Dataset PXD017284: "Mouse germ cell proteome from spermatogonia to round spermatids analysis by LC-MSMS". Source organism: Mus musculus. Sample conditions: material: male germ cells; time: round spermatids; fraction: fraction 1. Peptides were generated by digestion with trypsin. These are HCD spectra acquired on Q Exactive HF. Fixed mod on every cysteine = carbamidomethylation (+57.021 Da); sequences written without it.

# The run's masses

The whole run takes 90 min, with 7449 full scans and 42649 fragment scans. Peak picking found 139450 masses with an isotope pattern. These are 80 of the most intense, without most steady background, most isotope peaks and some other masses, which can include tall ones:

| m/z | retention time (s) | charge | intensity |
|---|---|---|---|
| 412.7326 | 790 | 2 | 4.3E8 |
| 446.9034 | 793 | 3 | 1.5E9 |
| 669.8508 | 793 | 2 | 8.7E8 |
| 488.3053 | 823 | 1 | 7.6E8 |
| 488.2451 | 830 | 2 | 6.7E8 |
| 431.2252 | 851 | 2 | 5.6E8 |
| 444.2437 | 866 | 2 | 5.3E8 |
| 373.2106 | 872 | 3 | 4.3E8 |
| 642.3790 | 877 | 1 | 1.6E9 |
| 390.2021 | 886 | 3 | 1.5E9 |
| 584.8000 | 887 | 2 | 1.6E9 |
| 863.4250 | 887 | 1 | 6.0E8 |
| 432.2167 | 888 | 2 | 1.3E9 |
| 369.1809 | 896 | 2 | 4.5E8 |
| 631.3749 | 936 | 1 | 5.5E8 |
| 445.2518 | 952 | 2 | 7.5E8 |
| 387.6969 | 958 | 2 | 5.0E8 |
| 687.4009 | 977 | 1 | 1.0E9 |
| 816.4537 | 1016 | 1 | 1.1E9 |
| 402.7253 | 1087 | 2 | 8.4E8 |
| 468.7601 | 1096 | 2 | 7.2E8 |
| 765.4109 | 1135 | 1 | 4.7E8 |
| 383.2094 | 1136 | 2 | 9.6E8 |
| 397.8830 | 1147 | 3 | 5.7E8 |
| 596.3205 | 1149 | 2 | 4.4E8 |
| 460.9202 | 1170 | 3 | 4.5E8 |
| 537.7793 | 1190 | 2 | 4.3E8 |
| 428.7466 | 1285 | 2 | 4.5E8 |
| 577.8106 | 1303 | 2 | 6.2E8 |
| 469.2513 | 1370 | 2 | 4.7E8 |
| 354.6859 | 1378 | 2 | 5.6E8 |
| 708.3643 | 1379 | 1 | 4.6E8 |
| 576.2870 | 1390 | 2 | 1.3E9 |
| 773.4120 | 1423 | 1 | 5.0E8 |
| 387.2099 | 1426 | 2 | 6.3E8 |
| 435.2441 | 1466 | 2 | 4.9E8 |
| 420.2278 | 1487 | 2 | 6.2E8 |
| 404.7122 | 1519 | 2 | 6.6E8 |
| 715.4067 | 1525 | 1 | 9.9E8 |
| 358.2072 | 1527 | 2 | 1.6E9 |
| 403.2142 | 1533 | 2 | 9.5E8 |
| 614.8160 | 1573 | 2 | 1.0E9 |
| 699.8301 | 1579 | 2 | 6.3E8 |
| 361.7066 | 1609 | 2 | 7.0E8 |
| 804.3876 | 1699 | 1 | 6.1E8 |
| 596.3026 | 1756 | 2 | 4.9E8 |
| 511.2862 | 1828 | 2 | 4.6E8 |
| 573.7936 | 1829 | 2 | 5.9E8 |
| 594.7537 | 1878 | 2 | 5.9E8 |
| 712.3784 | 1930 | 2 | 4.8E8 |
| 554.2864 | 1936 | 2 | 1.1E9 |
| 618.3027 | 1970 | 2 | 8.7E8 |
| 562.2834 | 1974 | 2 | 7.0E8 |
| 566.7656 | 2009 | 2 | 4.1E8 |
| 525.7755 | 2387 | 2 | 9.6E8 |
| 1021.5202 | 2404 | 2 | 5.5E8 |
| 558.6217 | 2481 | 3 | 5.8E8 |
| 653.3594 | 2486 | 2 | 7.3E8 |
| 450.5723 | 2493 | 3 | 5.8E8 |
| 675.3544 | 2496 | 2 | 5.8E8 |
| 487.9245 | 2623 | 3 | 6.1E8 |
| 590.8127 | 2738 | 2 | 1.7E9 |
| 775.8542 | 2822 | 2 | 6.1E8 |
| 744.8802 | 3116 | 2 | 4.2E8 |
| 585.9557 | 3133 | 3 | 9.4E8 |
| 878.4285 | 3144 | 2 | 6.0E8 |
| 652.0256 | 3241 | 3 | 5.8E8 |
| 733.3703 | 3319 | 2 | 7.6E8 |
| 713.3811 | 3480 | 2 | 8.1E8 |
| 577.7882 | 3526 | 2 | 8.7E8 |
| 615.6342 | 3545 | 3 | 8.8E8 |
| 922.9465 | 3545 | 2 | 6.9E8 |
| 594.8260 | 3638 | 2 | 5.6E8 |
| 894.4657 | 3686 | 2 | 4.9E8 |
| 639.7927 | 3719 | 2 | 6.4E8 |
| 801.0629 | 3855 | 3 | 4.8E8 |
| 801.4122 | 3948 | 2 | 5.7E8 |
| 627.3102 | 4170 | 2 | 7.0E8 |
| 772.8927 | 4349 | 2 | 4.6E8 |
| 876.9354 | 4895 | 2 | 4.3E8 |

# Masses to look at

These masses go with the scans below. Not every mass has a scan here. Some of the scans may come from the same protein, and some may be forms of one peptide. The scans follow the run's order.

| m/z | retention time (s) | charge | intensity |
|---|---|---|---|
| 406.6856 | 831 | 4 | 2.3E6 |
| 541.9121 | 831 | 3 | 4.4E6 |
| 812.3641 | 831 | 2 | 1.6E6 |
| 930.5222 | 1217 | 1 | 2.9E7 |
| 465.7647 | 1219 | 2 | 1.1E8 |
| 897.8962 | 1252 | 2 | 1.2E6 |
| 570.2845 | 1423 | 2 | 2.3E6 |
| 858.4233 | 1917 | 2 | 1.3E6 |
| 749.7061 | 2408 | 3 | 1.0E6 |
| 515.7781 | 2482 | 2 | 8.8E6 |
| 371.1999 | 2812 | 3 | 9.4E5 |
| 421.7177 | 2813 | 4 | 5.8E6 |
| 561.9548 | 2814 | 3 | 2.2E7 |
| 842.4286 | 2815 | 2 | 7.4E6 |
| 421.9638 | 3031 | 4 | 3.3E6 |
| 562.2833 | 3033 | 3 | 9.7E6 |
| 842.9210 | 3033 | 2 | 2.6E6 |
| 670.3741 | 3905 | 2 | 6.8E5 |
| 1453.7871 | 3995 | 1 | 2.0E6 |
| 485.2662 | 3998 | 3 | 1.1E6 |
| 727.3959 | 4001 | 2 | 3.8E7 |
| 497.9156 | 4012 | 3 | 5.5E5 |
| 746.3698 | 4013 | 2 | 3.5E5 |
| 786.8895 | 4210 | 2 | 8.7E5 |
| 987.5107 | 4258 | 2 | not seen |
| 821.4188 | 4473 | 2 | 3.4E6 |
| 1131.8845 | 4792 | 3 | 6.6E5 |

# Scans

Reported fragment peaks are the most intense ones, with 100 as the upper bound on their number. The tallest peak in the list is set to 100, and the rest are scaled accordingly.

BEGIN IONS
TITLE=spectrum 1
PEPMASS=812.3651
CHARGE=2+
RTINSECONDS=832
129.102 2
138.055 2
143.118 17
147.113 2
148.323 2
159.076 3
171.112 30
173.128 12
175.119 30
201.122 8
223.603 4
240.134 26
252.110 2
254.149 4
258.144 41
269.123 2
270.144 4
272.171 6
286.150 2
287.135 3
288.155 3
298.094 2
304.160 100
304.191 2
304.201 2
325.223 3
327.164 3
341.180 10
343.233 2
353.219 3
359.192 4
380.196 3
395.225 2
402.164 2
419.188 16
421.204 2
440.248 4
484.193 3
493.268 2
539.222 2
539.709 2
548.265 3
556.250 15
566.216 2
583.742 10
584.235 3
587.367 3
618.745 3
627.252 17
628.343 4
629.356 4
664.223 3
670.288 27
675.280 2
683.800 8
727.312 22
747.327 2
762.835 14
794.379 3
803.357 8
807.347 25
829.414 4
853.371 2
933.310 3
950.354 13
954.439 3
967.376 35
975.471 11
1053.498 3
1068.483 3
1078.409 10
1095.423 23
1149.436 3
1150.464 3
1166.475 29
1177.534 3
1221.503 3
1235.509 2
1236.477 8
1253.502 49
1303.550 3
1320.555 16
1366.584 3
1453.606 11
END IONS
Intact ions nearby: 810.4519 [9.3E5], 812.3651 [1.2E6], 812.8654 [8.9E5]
ID: VASLSAQCHNHDER
Match confidence: near certain, 99%
Source protein: SUN domain-containing protein 1 (Sun1, Q9D666)
Marked peaks:
a2: 143.118
AS internal: 159.076
b2: 171.112
SL-CO internal: 173.128
y1: 175.119
SL internal: 201.122
b3-H2O: 240.134
HN internal: 252.110
b3: 258.144
SLS-H2O internal: 270.144
y2-H2O: 286.150
y2-NH3: 287.135
SLS internal: 288.155
CH internal: 298.094
y2: 304.160
b4-H2O: 353.219
ASLS internal: 359.192
y3-NH3: 402.164
y3: 419.188
b5-H2O: 440.248
y7^2: 484.193
y4-NH3: 539.222
y8-NH3^2: 539.709
y4: 556.250
y9^2: 583.742
y10-NH3^2: 618.745
y10^2: 627.252
y5: 670.288
y11-NH3^2: 675.280
y11^2: 683.800
y12^2: 727.312
y13^2: 762.835
prec-H2O^2: 803.357
y6: 807.347
y7-NH3: 950.354
b9: 954.439
y7: 967.376
b10: 1068.483
y8-NH3: 1078.409
y8: 1095.423
y9-NH3: 1149.436
y9: 1166.475
y10-H2O: 1235.509
y10-NH3: 1236.477
y10: 1253.502
b12-NH3: 1303.550
b12: 1320.555
y11: 1366.584
y12: 1453.606

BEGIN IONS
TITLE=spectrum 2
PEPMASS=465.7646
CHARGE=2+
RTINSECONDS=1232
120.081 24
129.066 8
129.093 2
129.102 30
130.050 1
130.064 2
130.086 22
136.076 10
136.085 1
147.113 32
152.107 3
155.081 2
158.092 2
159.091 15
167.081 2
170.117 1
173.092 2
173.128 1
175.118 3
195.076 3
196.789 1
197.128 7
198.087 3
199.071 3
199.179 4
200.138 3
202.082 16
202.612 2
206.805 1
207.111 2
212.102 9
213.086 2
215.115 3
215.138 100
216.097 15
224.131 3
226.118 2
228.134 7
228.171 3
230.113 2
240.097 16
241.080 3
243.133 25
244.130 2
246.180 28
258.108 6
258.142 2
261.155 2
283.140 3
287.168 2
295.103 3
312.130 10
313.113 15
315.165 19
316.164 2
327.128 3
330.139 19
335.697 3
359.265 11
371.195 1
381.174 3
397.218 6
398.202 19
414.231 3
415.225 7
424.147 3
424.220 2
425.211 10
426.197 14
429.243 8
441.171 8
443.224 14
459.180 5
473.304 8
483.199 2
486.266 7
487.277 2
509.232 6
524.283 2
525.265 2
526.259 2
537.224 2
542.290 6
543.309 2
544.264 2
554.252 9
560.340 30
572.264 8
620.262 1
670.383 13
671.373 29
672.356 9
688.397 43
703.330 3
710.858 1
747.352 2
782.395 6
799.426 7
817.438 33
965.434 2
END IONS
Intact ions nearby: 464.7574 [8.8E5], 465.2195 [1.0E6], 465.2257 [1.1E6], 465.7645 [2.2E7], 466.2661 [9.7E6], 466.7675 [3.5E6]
ID: LEQSNIVK
Match confidence: near certain, 99%
Source protein: Peptidyl-prolyl cis-trans isomerase FKBP4 (Fkbp4, P30416)
Marked peaks:
y1-H2O: 129.102
y1-NH3: 130.086
y1: 147.113
QS-H2O internal: 198.087
NI-CO internal: 200.138
SN internal: 202.082
a2: 215.138
QS internal: 216.097
NI internal: 228.134
y2-H2O: 228.171
EQ-CO internal: 230.113
EQ-H2O internal: 240.097
b2: 243.133
y2: 246.180
EQ internal: 258.108
QSN-H2O internal: 312.130
SNI internal: 315.165
QSN internal: 330.139
y6-H2O^2: 335.697
y3: 359.265
b3: 371.195
SNIV internal: 414.231
QSNI internal: 443.224
EQSN internal: 459.180
y4: 473.304
y5-NH3: 543.309
b5-H2O: 554.252
y5: 560.340
b5: 572.264
y6-H2O: 670.383
y6-NH3: 671.373
y6: 688.397
y7-H2O: 799.426
y7: 817.438

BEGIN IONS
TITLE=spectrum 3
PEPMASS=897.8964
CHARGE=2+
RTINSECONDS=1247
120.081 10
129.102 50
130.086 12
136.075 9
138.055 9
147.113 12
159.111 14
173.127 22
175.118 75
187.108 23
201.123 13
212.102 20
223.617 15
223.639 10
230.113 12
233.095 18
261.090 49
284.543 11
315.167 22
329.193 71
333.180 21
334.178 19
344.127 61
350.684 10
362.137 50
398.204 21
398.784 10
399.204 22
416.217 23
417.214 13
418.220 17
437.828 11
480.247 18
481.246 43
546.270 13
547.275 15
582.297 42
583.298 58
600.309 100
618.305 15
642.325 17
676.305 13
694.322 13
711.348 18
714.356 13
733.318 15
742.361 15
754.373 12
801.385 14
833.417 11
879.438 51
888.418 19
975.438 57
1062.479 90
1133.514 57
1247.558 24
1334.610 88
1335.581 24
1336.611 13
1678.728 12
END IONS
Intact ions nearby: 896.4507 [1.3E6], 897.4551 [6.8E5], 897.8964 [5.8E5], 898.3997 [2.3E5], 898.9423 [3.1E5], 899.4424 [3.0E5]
ID: METVSNASSSSNPSSPGR
Match confidence: near certain, 99%
Source protein: Sister chromatid cohesion protein PDS5 homolog B (Pds5b, Q4VA53)
Marked peaks:
VS-CO internal: 159.111
TV-CO internal: 173.127
y1: 175.118
VS internal: 187.108
TV internal: 201.123
NP internal: 212.102
a2: 233.095
b2: 261.090
y3: 329.193
b3-H2O: 344.127
b3: 362.137
y6-H2O: 582.297
y6: 600.309
y7: 714.356
b7: 733.318
y8: 801.385
y9: 888.418
y11: 1062.479
y12: 1133.514
y13: 1247.558

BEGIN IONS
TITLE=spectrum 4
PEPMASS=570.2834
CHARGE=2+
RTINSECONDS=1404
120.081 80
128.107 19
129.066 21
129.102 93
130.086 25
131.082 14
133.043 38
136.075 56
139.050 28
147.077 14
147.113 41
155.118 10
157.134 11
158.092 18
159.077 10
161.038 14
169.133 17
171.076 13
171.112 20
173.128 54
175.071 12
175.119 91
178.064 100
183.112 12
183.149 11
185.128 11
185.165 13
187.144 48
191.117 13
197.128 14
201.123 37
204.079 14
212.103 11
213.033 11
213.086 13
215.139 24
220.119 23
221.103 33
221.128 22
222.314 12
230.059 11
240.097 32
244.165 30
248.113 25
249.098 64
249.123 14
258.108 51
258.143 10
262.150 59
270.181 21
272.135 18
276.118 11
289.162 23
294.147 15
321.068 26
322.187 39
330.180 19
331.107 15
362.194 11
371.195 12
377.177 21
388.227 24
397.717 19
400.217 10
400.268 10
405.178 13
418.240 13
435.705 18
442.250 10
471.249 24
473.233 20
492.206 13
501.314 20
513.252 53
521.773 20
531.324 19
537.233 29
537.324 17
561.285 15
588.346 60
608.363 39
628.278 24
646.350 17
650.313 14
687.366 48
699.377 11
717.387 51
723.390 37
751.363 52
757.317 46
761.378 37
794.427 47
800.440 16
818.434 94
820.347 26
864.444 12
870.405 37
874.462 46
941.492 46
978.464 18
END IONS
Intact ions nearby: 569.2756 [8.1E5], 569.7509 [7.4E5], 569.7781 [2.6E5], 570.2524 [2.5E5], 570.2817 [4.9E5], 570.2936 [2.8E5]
ID: SSTITIDQM[Oxidation]K
Match confidence: very likely, 90%
Source protein: Programmed cell death protein 4 (Pdcd4, Q61823)
Marked peaks:
y1-H2O: 129.102
y1-NH3: 130.086
a2: 147.077
y1: 147.113
b2: 175.071
b3-H2O: 258.108
b3: 276.118
y2: 294.147
b4-H2O: 371.195
y3-NH3: 405.178
y4-CH4SO: 473.233
y4: 537.233
y5: 650.313
y6-CH4SO: 687.366
y6: 751.363
y7: 864.444
Another precursor seems to contribute: CCTESLVNR, charge 2, m/z 569.75; its peaks: y1 175.119, y2 289.162, b2 321.068, y3 388.227, y4 501.314, y5 588.346, y6 717.387, y7 818.434, y8 978.464

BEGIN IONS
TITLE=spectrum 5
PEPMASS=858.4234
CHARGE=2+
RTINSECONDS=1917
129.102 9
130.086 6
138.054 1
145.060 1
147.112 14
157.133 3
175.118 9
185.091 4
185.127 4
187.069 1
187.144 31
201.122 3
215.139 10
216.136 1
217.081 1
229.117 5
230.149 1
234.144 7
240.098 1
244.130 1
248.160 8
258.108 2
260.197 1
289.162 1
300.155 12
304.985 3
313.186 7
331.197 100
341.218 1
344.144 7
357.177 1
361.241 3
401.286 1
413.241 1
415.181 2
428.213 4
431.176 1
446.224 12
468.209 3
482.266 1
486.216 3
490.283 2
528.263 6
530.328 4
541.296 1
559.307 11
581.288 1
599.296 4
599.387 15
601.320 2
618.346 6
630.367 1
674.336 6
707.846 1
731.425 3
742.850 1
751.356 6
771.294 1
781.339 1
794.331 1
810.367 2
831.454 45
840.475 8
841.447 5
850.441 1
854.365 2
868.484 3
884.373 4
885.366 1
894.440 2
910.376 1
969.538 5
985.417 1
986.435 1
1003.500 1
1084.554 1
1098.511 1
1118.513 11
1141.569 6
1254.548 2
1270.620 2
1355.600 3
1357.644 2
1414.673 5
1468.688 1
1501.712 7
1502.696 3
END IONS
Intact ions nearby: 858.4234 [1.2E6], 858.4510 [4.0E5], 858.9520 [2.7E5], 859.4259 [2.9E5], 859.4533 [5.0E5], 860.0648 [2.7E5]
ID: TLSGSEGDTHIQEITK
Match confidence: near certain, 99%
Source protein: Outer kinetochore KNL1 complex subunit KNL1 (Knl1, Q66JQ7)
Marked peaks:
y1-H2O: 129.102
y1-NH3: 130.086
y1: 147.112
a2: 187.144
b2: 215.139
y2-H2O: 230.149
y2: 248.160
y3: 361.241
b5-H2O: 428.213
b5: 446.224
y4: 490.283
y5-NH3: 601.320
y5: 618.346
y13^2: 707.846
y6: 731.425
y14-NH3^2: 742.850
y14^2: 751.356
y7: 868.484
y8: 969.538
b10: 985.417
y9: 1084.554
b11: 1098.511
y10: 1141.569
y11: 1270.620
b13: 1355.600
y12: 1357.644
y13: 1414.673
b14: 1468.688
y14: 1501.712

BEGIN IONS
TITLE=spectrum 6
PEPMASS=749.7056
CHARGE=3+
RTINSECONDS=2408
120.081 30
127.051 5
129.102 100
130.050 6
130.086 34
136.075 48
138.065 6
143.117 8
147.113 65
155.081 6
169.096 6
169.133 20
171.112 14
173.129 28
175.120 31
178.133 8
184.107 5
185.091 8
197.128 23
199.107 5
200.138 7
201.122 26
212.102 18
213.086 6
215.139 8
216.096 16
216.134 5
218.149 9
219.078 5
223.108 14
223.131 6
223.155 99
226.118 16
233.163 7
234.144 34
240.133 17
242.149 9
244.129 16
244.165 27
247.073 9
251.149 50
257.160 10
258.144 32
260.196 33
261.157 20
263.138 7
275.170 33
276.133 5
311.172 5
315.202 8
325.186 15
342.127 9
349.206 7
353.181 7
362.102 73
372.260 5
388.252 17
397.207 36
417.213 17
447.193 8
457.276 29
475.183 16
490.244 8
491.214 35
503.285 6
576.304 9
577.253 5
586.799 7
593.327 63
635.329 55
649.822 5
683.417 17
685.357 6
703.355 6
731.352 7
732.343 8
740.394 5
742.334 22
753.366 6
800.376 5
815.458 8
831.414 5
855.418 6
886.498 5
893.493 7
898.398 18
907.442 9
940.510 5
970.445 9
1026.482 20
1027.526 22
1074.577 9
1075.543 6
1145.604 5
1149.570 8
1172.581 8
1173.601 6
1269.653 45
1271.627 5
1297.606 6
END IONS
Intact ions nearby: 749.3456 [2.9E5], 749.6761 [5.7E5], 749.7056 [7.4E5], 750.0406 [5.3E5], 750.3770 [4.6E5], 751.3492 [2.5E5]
ID: HISSSTELDKENAEIPVYSK
Match confidence: very likely, 90%
Source protein: Outer kinetochore KNL1 complex subunit KNL1 (Knl1, Q66JQ7)
Marked peaks:
y1-H2O: 129.102
y1-NH3: 130.086
imm. Y: 136.075
y1: 147.113
y3^2: 199.107
y2-H2O: 216.134
a2: 223.155
y2: 234.144
b2: 251.149
y3: 397.207
y5-NH3: 576.304
y5: 593.327
b7: 742.334
b8: 855.418
b9: 970.445
y10: 1149.570
Another precursor seems to contribute: GDSDNSSSQVPPMLQDTDKPK, charge 3, m/z 749.34; its peaks: y2 244.165, y3 372.260, y6 703.355, y7 831.414, y9 1075.543, y11 1269.653

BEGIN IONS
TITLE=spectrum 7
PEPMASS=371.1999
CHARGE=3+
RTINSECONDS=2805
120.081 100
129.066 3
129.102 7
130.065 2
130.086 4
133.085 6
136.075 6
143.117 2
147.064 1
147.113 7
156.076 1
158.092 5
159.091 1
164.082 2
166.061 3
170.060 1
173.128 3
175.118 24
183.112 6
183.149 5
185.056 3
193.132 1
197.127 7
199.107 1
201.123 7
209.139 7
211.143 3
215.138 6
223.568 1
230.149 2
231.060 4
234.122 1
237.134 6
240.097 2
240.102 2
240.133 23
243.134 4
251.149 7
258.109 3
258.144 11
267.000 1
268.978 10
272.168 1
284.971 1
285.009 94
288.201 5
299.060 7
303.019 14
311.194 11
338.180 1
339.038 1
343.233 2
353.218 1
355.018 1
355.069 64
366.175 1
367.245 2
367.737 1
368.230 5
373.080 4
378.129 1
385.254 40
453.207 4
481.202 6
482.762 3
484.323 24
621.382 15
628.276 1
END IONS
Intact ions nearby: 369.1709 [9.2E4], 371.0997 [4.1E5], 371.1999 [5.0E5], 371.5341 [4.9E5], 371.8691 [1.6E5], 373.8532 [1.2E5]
ID: FN[Deamidated]DIHVPIR
Match confidence: near certain, 98%
Source protein: Sister chromatid cohesion protein PDS5 homolog B (Pds5b, Q4VA53)
Marked peaks:
imm. F: 120.081
y1-NH3: 158.092
y1: 175.118
y3^2: 193.132
y2: 288.201
y5^2: 311.194
DIH internal: 366.175
y3-H2O: 367.245
y6^2: 367.737
y3-NH3: 368.230
b3: 378.129
y3: 385.254
N[Deamidated]DIH internal: 481.202
y8^2: 482.762
y4: 484.323
y5: 621.382
b5: 628.276

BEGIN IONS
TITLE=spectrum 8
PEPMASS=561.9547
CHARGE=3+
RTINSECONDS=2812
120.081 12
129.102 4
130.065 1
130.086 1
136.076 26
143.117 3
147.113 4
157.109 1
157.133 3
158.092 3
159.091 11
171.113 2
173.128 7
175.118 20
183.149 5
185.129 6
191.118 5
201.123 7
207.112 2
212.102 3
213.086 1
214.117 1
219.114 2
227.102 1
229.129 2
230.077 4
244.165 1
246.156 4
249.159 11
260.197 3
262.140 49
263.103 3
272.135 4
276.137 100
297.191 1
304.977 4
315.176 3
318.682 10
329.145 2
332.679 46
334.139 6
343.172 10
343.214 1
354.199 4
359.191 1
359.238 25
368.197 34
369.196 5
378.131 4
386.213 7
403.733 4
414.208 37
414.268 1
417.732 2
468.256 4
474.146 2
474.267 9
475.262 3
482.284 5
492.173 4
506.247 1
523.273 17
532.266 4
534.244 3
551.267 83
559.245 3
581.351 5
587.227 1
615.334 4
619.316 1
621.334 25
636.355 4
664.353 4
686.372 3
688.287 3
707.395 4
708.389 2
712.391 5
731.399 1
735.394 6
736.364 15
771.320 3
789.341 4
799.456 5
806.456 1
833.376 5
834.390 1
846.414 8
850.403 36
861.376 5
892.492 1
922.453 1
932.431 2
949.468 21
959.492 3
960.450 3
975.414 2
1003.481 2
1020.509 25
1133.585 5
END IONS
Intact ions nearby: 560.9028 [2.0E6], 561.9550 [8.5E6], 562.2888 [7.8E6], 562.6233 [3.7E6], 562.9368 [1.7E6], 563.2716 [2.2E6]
ID: RGEAHLAVNDFDLAR
Match confidence: near certain, 99%
Source protein: Peptidyl-prolyl cis-trans isomerase FKBP4 (Fkbp4, P30416)
Marked peaks:
imm. F: 120.081
AV-CO internal: 143.117
y1-H2O: 157.109
LA-CO internal: 157.133
y1-NH3: 158.092
AV internal: 171.113
y1: 175.118
LA internal: 185.129
VN internal: 214.117
y2-NH3: 229.129
ND internal: 230.077
y2: 246.156
DF internal: 263.103
b5^2: 276.137
a3: 315.176
VND internal: 329.145
b6^2: 332.679
b3: 343.172
b7-H2O^2: 359.191
y3: 359.238
b7^2: 368.197
DFD internal: 378.131
a4: 386.213
b4: 414.208
b8^2: 417.732
y4: 474.267
NDFD internal: 492.173
a5: 523.273
b10^2: 532.266
b5-NH3: 534.244
b5: 551.267
y5: 621.334
a6: 636.355
b6: 664.353
a7: 707.395
b7: 735.394
y6: 736.364
y7-NH3: 833.376
y7: 850.403
y8: 949.468
y9-NH3: 1003.481
y9: 1020.509
y10: 1133.585

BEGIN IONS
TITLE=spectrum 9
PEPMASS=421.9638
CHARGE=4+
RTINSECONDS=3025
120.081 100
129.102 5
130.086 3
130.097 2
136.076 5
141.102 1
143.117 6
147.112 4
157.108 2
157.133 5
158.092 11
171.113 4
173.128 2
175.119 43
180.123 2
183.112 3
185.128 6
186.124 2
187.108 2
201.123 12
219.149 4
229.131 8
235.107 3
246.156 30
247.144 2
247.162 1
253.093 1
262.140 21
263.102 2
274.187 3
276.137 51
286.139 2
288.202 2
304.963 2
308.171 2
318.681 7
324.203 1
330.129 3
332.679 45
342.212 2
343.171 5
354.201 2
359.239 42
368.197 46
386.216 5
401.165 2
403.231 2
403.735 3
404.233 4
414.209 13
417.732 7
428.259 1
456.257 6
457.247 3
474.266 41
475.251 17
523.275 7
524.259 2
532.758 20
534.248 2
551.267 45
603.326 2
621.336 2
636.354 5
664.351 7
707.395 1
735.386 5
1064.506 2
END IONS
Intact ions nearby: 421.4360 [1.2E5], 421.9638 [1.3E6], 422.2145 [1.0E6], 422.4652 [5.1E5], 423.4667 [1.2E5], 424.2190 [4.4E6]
Compared with scan 8, this peptide measures about 0.98 Da heavier. Shared peaks include that scan's b7, b7^2, b8^2, y1, y2, y3, y4 and y5. Shifted by that mass, divided by the ion's charge: that scan's b10^2 to 532.758.
ID: RGEAHLAVN[Deamidated]DFDLAR
Match confidence: near certain, 98%
Source protein: Peptidyl-prolyl cis-trans isomerase FKBP4 (Fkbp4, P30416)
Marked peaks:
imm. F: 120.081
AV-CO internal: 143.117
y1-H2O: 157.108
LA-CO internal: 157.133
y1-NH3: 158.092
AV internal: 171.113
y1: 175.119
y3^2: 180.123
LA internal: 185.128
y2-NH3: 229.131
DF-CO internal: 235.107
y2: 246.156
DF internal: 263.102
b5^2: 276.137
AVN[Deamidated] internal: 286.139
VN[Deamidated]D internal: 330.129
b6^2: 332.679
y3-NH3: 342.212
b3: 343.171
y3: 359.239
b7^2: 368.197
a4: 386.216
AVN[Deamidated]D internal: 401.165
b4: 414.209
b8^2: 417.732
y4-H2O: 456.257
y4: 474.266
a5: 523.275
b10^2: 532.758
b5: 551.267
y5-H2O: 603.326
y5: 621.336
a6: 636.354
b6: 664.351
a7: 707.395
b7: 735.386
b10: 1064.506

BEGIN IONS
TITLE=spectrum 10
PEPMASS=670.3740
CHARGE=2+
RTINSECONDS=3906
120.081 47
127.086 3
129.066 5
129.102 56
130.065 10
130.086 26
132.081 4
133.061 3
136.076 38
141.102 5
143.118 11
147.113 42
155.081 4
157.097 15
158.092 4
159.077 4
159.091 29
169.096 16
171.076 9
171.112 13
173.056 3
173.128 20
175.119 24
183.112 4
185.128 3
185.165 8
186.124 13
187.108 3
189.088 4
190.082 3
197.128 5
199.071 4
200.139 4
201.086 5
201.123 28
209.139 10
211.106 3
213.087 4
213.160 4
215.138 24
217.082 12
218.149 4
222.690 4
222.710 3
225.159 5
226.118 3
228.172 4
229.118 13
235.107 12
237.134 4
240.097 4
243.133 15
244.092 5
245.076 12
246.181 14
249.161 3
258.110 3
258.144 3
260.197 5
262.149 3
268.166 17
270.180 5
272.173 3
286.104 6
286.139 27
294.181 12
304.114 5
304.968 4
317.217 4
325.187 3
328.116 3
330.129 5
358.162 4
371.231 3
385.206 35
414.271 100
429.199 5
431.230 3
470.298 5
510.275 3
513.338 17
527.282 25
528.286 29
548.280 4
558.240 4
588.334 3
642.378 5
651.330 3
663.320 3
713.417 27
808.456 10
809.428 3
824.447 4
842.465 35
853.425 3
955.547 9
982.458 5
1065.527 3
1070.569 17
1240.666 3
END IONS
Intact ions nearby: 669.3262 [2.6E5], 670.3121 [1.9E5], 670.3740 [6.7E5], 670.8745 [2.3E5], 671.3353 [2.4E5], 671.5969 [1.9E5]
ID: VGLDIEAEVPAVK
Match confidence: near certain, 99%
Source protein: T-complex protein 1 subunit theta (Cct8, P42932)
Marked peaks:
a2: 129.102
y1-NH3: 130.086
y1: 147.113
b2: 157.097
y2-H2O: 228.172
y2: 246.181
VPA internal: 268.166
b3: 270.180
GLD internal: 286.139
y3: 317.217
EAE internal: 330.129
DIE internal: 358.162
b4: 385.206
y4: 414.271
DIEA internal: 429.199
y5: 513.338
y6: 642.378
y7: 713.417
y8-H2O: 824.447
y8: 842.465
y9: 955.547
y10: 1070.569
y12: 1240.666

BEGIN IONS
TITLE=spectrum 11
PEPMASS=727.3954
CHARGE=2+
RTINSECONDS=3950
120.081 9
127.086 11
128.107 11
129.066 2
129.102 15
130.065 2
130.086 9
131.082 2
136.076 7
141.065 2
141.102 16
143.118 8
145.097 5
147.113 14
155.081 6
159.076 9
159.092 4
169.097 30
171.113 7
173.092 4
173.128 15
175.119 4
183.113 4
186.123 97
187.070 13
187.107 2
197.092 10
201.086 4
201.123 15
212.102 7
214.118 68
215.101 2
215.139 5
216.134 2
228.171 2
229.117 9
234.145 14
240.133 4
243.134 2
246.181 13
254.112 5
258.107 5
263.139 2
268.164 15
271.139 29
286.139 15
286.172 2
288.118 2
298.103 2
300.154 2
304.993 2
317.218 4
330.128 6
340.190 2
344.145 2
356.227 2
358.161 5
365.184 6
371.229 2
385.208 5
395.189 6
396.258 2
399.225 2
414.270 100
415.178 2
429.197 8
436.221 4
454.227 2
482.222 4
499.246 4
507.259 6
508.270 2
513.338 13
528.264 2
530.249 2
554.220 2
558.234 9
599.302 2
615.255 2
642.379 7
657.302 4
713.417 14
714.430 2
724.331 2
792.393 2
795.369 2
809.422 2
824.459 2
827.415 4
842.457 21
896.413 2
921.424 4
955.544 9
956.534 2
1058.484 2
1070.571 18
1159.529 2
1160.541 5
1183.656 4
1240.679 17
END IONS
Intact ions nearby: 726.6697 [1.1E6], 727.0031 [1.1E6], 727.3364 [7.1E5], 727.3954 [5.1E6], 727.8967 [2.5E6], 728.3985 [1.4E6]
Relative to scan 10, this peptide measures about 114.04 Da heavier. The peaks in common include scan 10's y4, y5, y6, y7, y8, y9, y10 and y12. Moved by the same mass: that scan's b2 to 271.139 (b3 here), b4 to 499.246 (b5 here).
ID: NVGLDIEAEVPAVK
Match confidence: near certain, 99%
Source protein: T-complex protein 1 subunit theta (Cct8, P42932)
Marked peaks:
y1-H2O: 129.102
y1-NH3: 130.086
PA-CO internal: 141.102
GL-CO internal: 143.118
y1: 147.113
PA internal: 169.097
GL internal: 171.113
EA-CO internal: 173.092
a2: 186.123
b2-NH3: 197.092
EA internal: 201.086
LD-CO internal: 201.123
b2: 214.118
IE-CO internal: 215.139
y2-H2O: 228.171
LD internal: 229.117
IE internal: 243.134
y2: 246.181
b3-NH3: 254.112
VPA internal: 268.164
b3: 271.139
GLD internal: 286.139
AEV internal: 300.154
y3: 317.218
EAE internal: 330.128
DIE internal: 358.161
VGLD internal: 385.208
y4-H2O: 396.258
GLDI internal: 399.225
y4: 414.270
DIEA internal: 429.197
b5-NH3: 482.222
b5: 499.246
y5: 513.338
y6: 642.379
y7: 713.417
y8: 842.457
y9: 955.544
y10: 1070.571
y11: 1183.656
y12: 1240.679

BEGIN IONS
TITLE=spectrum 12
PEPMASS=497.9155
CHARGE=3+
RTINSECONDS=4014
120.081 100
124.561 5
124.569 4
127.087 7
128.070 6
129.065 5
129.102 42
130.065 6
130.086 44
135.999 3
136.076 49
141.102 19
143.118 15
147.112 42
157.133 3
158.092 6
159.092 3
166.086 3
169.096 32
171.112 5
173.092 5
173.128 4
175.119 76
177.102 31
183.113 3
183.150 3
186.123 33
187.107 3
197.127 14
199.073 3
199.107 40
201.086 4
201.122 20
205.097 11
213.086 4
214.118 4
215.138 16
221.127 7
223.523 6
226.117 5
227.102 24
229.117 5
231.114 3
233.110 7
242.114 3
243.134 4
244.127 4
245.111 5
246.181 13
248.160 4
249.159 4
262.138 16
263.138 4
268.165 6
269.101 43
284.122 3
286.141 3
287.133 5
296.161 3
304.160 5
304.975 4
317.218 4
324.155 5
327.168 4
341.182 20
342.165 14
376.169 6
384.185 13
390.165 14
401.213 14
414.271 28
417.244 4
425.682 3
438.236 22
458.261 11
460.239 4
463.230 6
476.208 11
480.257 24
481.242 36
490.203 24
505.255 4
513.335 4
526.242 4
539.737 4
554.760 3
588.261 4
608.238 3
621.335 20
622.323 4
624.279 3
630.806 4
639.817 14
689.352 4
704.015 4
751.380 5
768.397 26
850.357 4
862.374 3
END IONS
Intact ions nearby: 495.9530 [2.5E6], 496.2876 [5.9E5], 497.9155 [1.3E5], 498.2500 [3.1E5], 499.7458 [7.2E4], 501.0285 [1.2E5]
Against scan 11, this peptide measures about 37.95 Da heavier. Recurring here: scan 11's b2, y1, y2, y3, y4 and y5.
ID: NVGLDIEAEVPAVK with a calcium ion in place of two protons (+37.947 Da); the site is not settled
Match confidence: very likely, 90%
Source protein: T-complex protein 1 subunit theta (Cct8, P42932)
Marked peaks:
y1-H2O: 129.102
y1-NH3: 130.086
y1: 147.112
a2: 186.123
b2: 214.118
y2: 246.181
y3: 317.218
y4: 414.271
y5: 513.335
y10^2: 554.760
y12-H2O^2: 630.806
y12^2: 639.817
y13^2: 689.352
b8: 850.357

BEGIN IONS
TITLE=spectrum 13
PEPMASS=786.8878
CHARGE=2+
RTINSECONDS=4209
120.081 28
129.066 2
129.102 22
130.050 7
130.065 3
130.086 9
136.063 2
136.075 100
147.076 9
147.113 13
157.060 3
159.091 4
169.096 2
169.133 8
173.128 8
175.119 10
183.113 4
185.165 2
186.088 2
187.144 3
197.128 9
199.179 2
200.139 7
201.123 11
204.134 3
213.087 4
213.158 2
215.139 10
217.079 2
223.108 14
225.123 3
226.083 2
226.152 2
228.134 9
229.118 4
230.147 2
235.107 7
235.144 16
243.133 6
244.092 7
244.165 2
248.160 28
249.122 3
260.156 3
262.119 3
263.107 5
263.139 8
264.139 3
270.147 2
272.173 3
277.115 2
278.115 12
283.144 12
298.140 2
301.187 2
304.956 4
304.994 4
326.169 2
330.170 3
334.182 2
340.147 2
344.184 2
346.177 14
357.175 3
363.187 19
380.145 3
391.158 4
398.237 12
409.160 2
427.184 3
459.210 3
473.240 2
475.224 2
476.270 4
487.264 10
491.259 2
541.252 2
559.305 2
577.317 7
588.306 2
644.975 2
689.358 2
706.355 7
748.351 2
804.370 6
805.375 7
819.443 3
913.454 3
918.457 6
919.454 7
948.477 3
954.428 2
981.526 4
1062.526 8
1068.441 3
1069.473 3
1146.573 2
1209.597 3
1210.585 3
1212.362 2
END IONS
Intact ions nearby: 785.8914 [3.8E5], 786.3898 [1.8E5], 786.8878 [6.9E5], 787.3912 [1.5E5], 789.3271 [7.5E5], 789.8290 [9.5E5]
ID: LSYFNELETIN[Deamidated]TK
Match confidence: near certain, 99%
Source protein: Conserved oligomeric Golgi complex subunit 3 (Cog3, Q8CI04)
Marked peaks:
imm. F: 120.081
y1-H2O: 129.102
y1-NH3: 130.086
imm. Y: 136.075
y1: 147.113
a2: 173.128
b2-H2O: 183.113
TI-CO internal: 187.144
TI-H2O internal: 197.128
b2: 201.123
TI internal: 215.139
N[Deamidated]T internal: 217.079
EL-H2O internal: 225.123
NE-H2O internal: 226.083
IN[Deamidated] internal: 229.118
y2-H2O: 230.147
EL internal: 243.133
NE internal: 244.092
y2: 248.160
FN internal: 262.119
b3-H2O: 346.177
NEL internal: 357.175
y3: 363.187
FNE internal: 391.158
ETIN[Deamidated] internal: 459.210
y4: 476.270
y5-H2O: 559.305
y5: 577.317
y6: 706.355
y7: 819.443
y8: 948.477
y9: 1062.526
y10: 1209.597
b10: 1210.585

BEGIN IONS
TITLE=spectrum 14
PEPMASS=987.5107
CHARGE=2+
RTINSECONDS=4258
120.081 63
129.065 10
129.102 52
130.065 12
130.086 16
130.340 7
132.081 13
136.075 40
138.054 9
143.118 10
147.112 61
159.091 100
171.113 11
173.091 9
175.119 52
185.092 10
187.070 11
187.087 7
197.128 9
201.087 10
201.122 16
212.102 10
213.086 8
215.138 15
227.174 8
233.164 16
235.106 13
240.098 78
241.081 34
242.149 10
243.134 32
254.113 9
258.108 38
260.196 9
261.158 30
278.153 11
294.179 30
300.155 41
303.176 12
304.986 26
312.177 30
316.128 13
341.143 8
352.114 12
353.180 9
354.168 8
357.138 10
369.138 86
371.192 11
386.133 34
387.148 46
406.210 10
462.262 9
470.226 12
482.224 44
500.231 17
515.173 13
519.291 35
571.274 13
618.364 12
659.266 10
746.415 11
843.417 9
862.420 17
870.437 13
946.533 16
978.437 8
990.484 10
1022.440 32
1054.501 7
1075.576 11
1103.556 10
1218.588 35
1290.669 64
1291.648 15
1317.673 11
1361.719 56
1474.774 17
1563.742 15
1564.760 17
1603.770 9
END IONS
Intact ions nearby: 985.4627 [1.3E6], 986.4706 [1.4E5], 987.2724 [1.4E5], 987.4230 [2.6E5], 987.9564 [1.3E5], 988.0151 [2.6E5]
ID: EQELLASQETVQVLQMK
Match confidence: near certain, 99%
Source protein: Sperm flagellar protein 1 (Spef1, Q99JL1)
Marked peaks:
y1-H2O: 129.102
y1-NH3: 130.086
y1: 147.112
b2-H2O: 240.098
b2-NH3: 241.081
b2: 258.108
y2: 278.153
QEL-H2O internal: 353.180
b3-H2O: 369.138
QEL internal: 371.192
b3: 387.148
y3: 406.210
b4-H2O: 482.224
b4: 500.231
y4: 519.291
y5: 618.364
y6: 746.415
y8: 946.533
y9: 1075.576
y11: 1290.669
y12: 1361.719
y13: 1474.774

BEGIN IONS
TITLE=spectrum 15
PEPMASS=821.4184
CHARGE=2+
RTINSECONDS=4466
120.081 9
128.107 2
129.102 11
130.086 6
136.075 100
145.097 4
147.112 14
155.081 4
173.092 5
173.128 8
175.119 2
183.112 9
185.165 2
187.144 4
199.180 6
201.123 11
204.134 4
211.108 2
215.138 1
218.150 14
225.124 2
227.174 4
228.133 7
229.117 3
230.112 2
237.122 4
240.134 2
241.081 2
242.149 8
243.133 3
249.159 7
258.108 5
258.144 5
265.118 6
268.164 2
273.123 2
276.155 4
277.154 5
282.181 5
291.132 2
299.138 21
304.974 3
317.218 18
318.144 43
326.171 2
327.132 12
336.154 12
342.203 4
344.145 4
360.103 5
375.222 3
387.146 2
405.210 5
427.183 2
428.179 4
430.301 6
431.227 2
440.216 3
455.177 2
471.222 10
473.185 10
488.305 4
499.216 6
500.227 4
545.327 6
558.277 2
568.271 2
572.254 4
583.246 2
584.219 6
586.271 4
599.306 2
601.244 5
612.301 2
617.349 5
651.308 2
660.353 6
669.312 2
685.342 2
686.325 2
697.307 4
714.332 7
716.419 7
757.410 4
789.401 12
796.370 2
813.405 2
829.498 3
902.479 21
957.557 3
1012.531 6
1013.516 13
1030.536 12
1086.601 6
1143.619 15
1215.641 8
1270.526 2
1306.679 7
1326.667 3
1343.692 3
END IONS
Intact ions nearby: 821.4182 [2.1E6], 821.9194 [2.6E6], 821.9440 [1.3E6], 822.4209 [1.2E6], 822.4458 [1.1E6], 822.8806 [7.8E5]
ID: ATYYLQLEDDIVAK
Match confidence: near certain, 99%
Source protein: Alpha-1,3-mannosyl-glycoprotein 4-beta-N-acetylglucosaminyltransferase-like protein MGAT4D (Mgat4d, Q9D4R2)
Marked peaks:
y1-H2O: 129.102
y1-NH3: 130.086
imm. Y: 136.075
a2: 145.097
y1: 147.112
b2-H2O: 155.081
b2: 173.092
y2-NH3: 201.123
LE-CO internal: 215.138
y2: 218.150
LE-H2O internal: 225.124
DI internal: 229.117
TY-CO internal: 237.122
LQ internal: 242.149
LE internal: 243.133
YL-CO internal: 249.159
TY internal: 265.118
YL internal: 277.154
YY-CO internal: 299.138
y3: 317.218
b3-H2O: 318.144
YY internal: 327.132
b3: 336.154
DDI internal: 344.145
EDD internal: 360.103
YLQ internal: 405.210
TYY internal: 428.179
y4: 430.301
YYL internal: 440.216
a4: 471.222
LEDD internal: 473.185
b4: 499.216
y5: 545.327
YYLQ internal: 568.271
b5: 612.301
y6: 660.353
y7: 789.401
y8: 902.479
y9-H2O: 1012.531
y9-NH3: 1013.516
y9: 1030.536
y10: 1143.619
y11: 1306.679
Another precursor seems to contribute: VTVQEEQIVELVEK, charge 2, m/z 821.94; its peaks: y2 276.155, y3 375.222, y4 488.305, y5 617.349, y6 716.419, y7 829.498, y8 957.557, y9 1086.601, y10 1215.641, y11 1343.692

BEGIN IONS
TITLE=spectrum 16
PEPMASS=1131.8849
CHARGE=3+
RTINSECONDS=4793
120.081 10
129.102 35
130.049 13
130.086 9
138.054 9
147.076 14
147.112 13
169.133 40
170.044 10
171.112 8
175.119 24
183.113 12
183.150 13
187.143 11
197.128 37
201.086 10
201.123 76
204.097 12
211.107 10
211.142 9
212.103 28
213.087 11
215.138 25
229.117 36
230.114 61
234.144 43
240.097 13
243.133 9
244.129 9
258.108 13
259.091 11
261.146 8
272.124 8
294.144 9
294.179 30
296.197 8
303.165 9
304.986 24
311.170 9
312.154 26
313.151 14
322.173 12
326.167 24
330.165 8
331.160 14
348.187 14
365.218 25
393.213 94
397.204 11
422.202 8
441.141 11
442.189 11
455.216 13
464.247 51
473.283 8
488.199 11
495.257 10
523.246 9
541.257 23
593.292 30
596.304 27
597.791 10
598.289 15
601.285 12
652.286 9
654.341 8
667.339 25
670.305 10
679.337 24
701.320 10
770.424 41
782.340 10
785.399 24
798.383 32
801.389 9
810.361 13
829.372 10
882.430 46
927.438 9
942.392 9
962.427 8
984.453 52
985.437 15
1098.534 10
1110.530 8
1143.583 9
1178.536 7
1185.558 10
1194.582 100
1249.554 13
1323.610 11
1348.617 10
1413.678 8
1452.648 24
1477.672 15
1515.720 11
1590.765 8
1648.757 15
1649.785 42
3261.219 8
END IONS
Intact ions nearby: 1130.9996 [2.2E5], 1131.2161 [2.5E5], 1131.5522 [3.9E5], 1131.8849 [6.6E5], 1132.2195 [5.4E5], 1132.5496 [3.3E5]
ID: EVTQTESAIALLKDEDPVEEPLGEMATFNSK as its M+2 isotope
Match confidence: near certain, 99%
Source protein: Outer kinetochore KNL1 complex subunit KNL1 (Knl1, Q66JQ7)
Marked peaks:
imm. F: 120.081
y1-H2O: 129.102
y1-NH3: 130.086
y1: 147.112
a2: 201.123
b2-H2O: 211.107
b2: 229.117
y2: 234.144
b3-H2O: 312.154
PVE internal: 326.167
b3: 330.165
y3-NH3: 331.160
y3: 348.187
EPLG internal: 397.204
y8-H2O^2: 455.216
KDED internal: 488.199
y4: 495.257
b5-H2O: 541.257
y5: 596.304
y11^2: 597.791
y11^2 M+1: 598.289
y6: 667.339
b6-H2O: 670.305
y7: 798.383
b8-NH3: 829.372
y8: 927.438
y9: 984.453
b11: 1143.583
y11: 1194.582
y12: 1323.610
y13: 1452.648
y15: 1648.757

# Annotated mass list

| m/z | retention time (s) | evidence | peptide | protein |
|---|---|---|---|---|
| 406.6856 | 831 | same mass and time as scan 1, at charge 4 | VASLSAQCHNHDER | Sun1 |
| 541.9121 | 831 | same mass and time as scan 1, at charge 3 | VASLSAQCHNHDER | Sun1 |
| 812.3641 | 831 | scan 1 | VASLSAQCHNHDER | Sun1 |
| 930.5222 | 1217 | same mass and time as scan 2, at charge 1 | LEQSNIVK | Fkbp4 |
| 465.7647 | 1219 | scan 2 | LEQSNIVK | Fkbp4 |
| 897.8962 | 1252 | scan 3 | METVSNASSSSNPSSPGR | Pds5b |
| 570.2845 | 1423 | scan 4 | SSTITIDQM[Oxidation]K | Pdcd4 |
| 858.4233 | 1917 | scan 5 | TLSGSEGDTHIQEITK | Knl1 |
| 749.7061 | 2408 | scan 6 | HISSSTELDKENAEIPVYSK | Knl1 |
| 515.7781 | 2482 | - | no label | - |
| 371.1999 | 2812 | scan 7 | FN[Deamidated]DIHVPIR | Pds5b |
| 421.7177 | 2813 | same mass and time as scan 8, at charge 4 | RGEAHLAVNDFDLAR | Fkbp4 |
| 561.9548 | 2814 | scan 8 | RGEAHLAVNDFDLAR | Fkbp4 |
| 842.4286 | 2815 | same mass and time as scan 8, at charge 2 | RGEAHLAVNDFDLAR | Fkbp4 |
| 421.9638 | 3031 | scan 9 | RGEAHLAVN[Deamidated]DFDLAR | Fkbp4 |
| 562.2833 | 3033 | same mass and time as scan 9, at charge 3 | RGEAHLAVN[Deamidated]DFDLAR | Fkbp4 |
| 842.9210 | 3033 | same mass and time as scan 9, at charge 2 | RGEAHLAVN[Deamidated]DFDLAR | Fkbp4 |
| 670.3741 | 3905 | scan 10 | VGLDIEAEVPAVK | Cct8 |
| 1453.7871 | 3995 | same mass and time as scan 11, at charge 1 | NVGLDIEAEVPAVK | Cct8 |
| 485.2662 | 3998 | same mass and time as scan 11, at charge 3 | NVGLDIEAEVPAVK | Cct8 |
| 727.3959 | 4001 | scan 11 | NVGLDIEAEVPAVK | Cct8 |
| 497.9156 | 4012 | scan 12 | NVGLDIEAEVPAVK with a calcium ion in place of two protons (+37.947 Da) (unlocalised) | Cct8 |
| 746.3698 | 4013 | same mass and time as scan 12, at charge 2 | NVGLDIEAEVPAVK and a calcium ion in place of two protons (+37.947 Da), position not fixed by the fragments | Cct8 |
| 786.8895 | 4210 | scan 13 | LSYFNELETIN[Deamidated]TK | Cog3 |
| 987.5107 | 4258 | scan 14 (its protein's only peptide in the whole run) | EQELLASQETVQVLQMK | Spef1 (rests on one peptide) |
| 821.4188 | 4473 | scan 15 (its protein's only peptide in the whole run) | ATYYLQLEDDIVAK | Mgat4d (rests on one peptide) |
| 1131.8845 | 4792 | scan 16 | EVTQTESAIALLKDEDPVEEPLGEMATFNSK as its M+2 isotope | Knl1 |

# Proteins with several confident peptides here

- Scans 2, 8 and 9: 2 peptides of Peptidyl-prolyl cis-trans isomerase FKBP4 (Fkbp4, P30416). These scans cover residues 267-274 and 359-373 of its 458 residues.
- Scans 3 and 7: 2 peptides of Sister chromatid cohesion protein PDS5 homolog B (Pds5b, Q4VA53). These scans cover residues 322-330 and 1152-1169 of its 1446 residues.
- Scans 5, 6 and 16: 3 peptides of Outer kinetochore KNL1 complex subunit KNL1 (Knl1, Q66JQ7). These scans cover residues 205-224, 1048-1063 and 1210-1240 of its 2119 residues.
- Scans 10, 11 and 12: 2 peptides of T-complex protein 1 subunit theta (Cct8, P42932). These scans cover residues 477-490 of its 548 residues.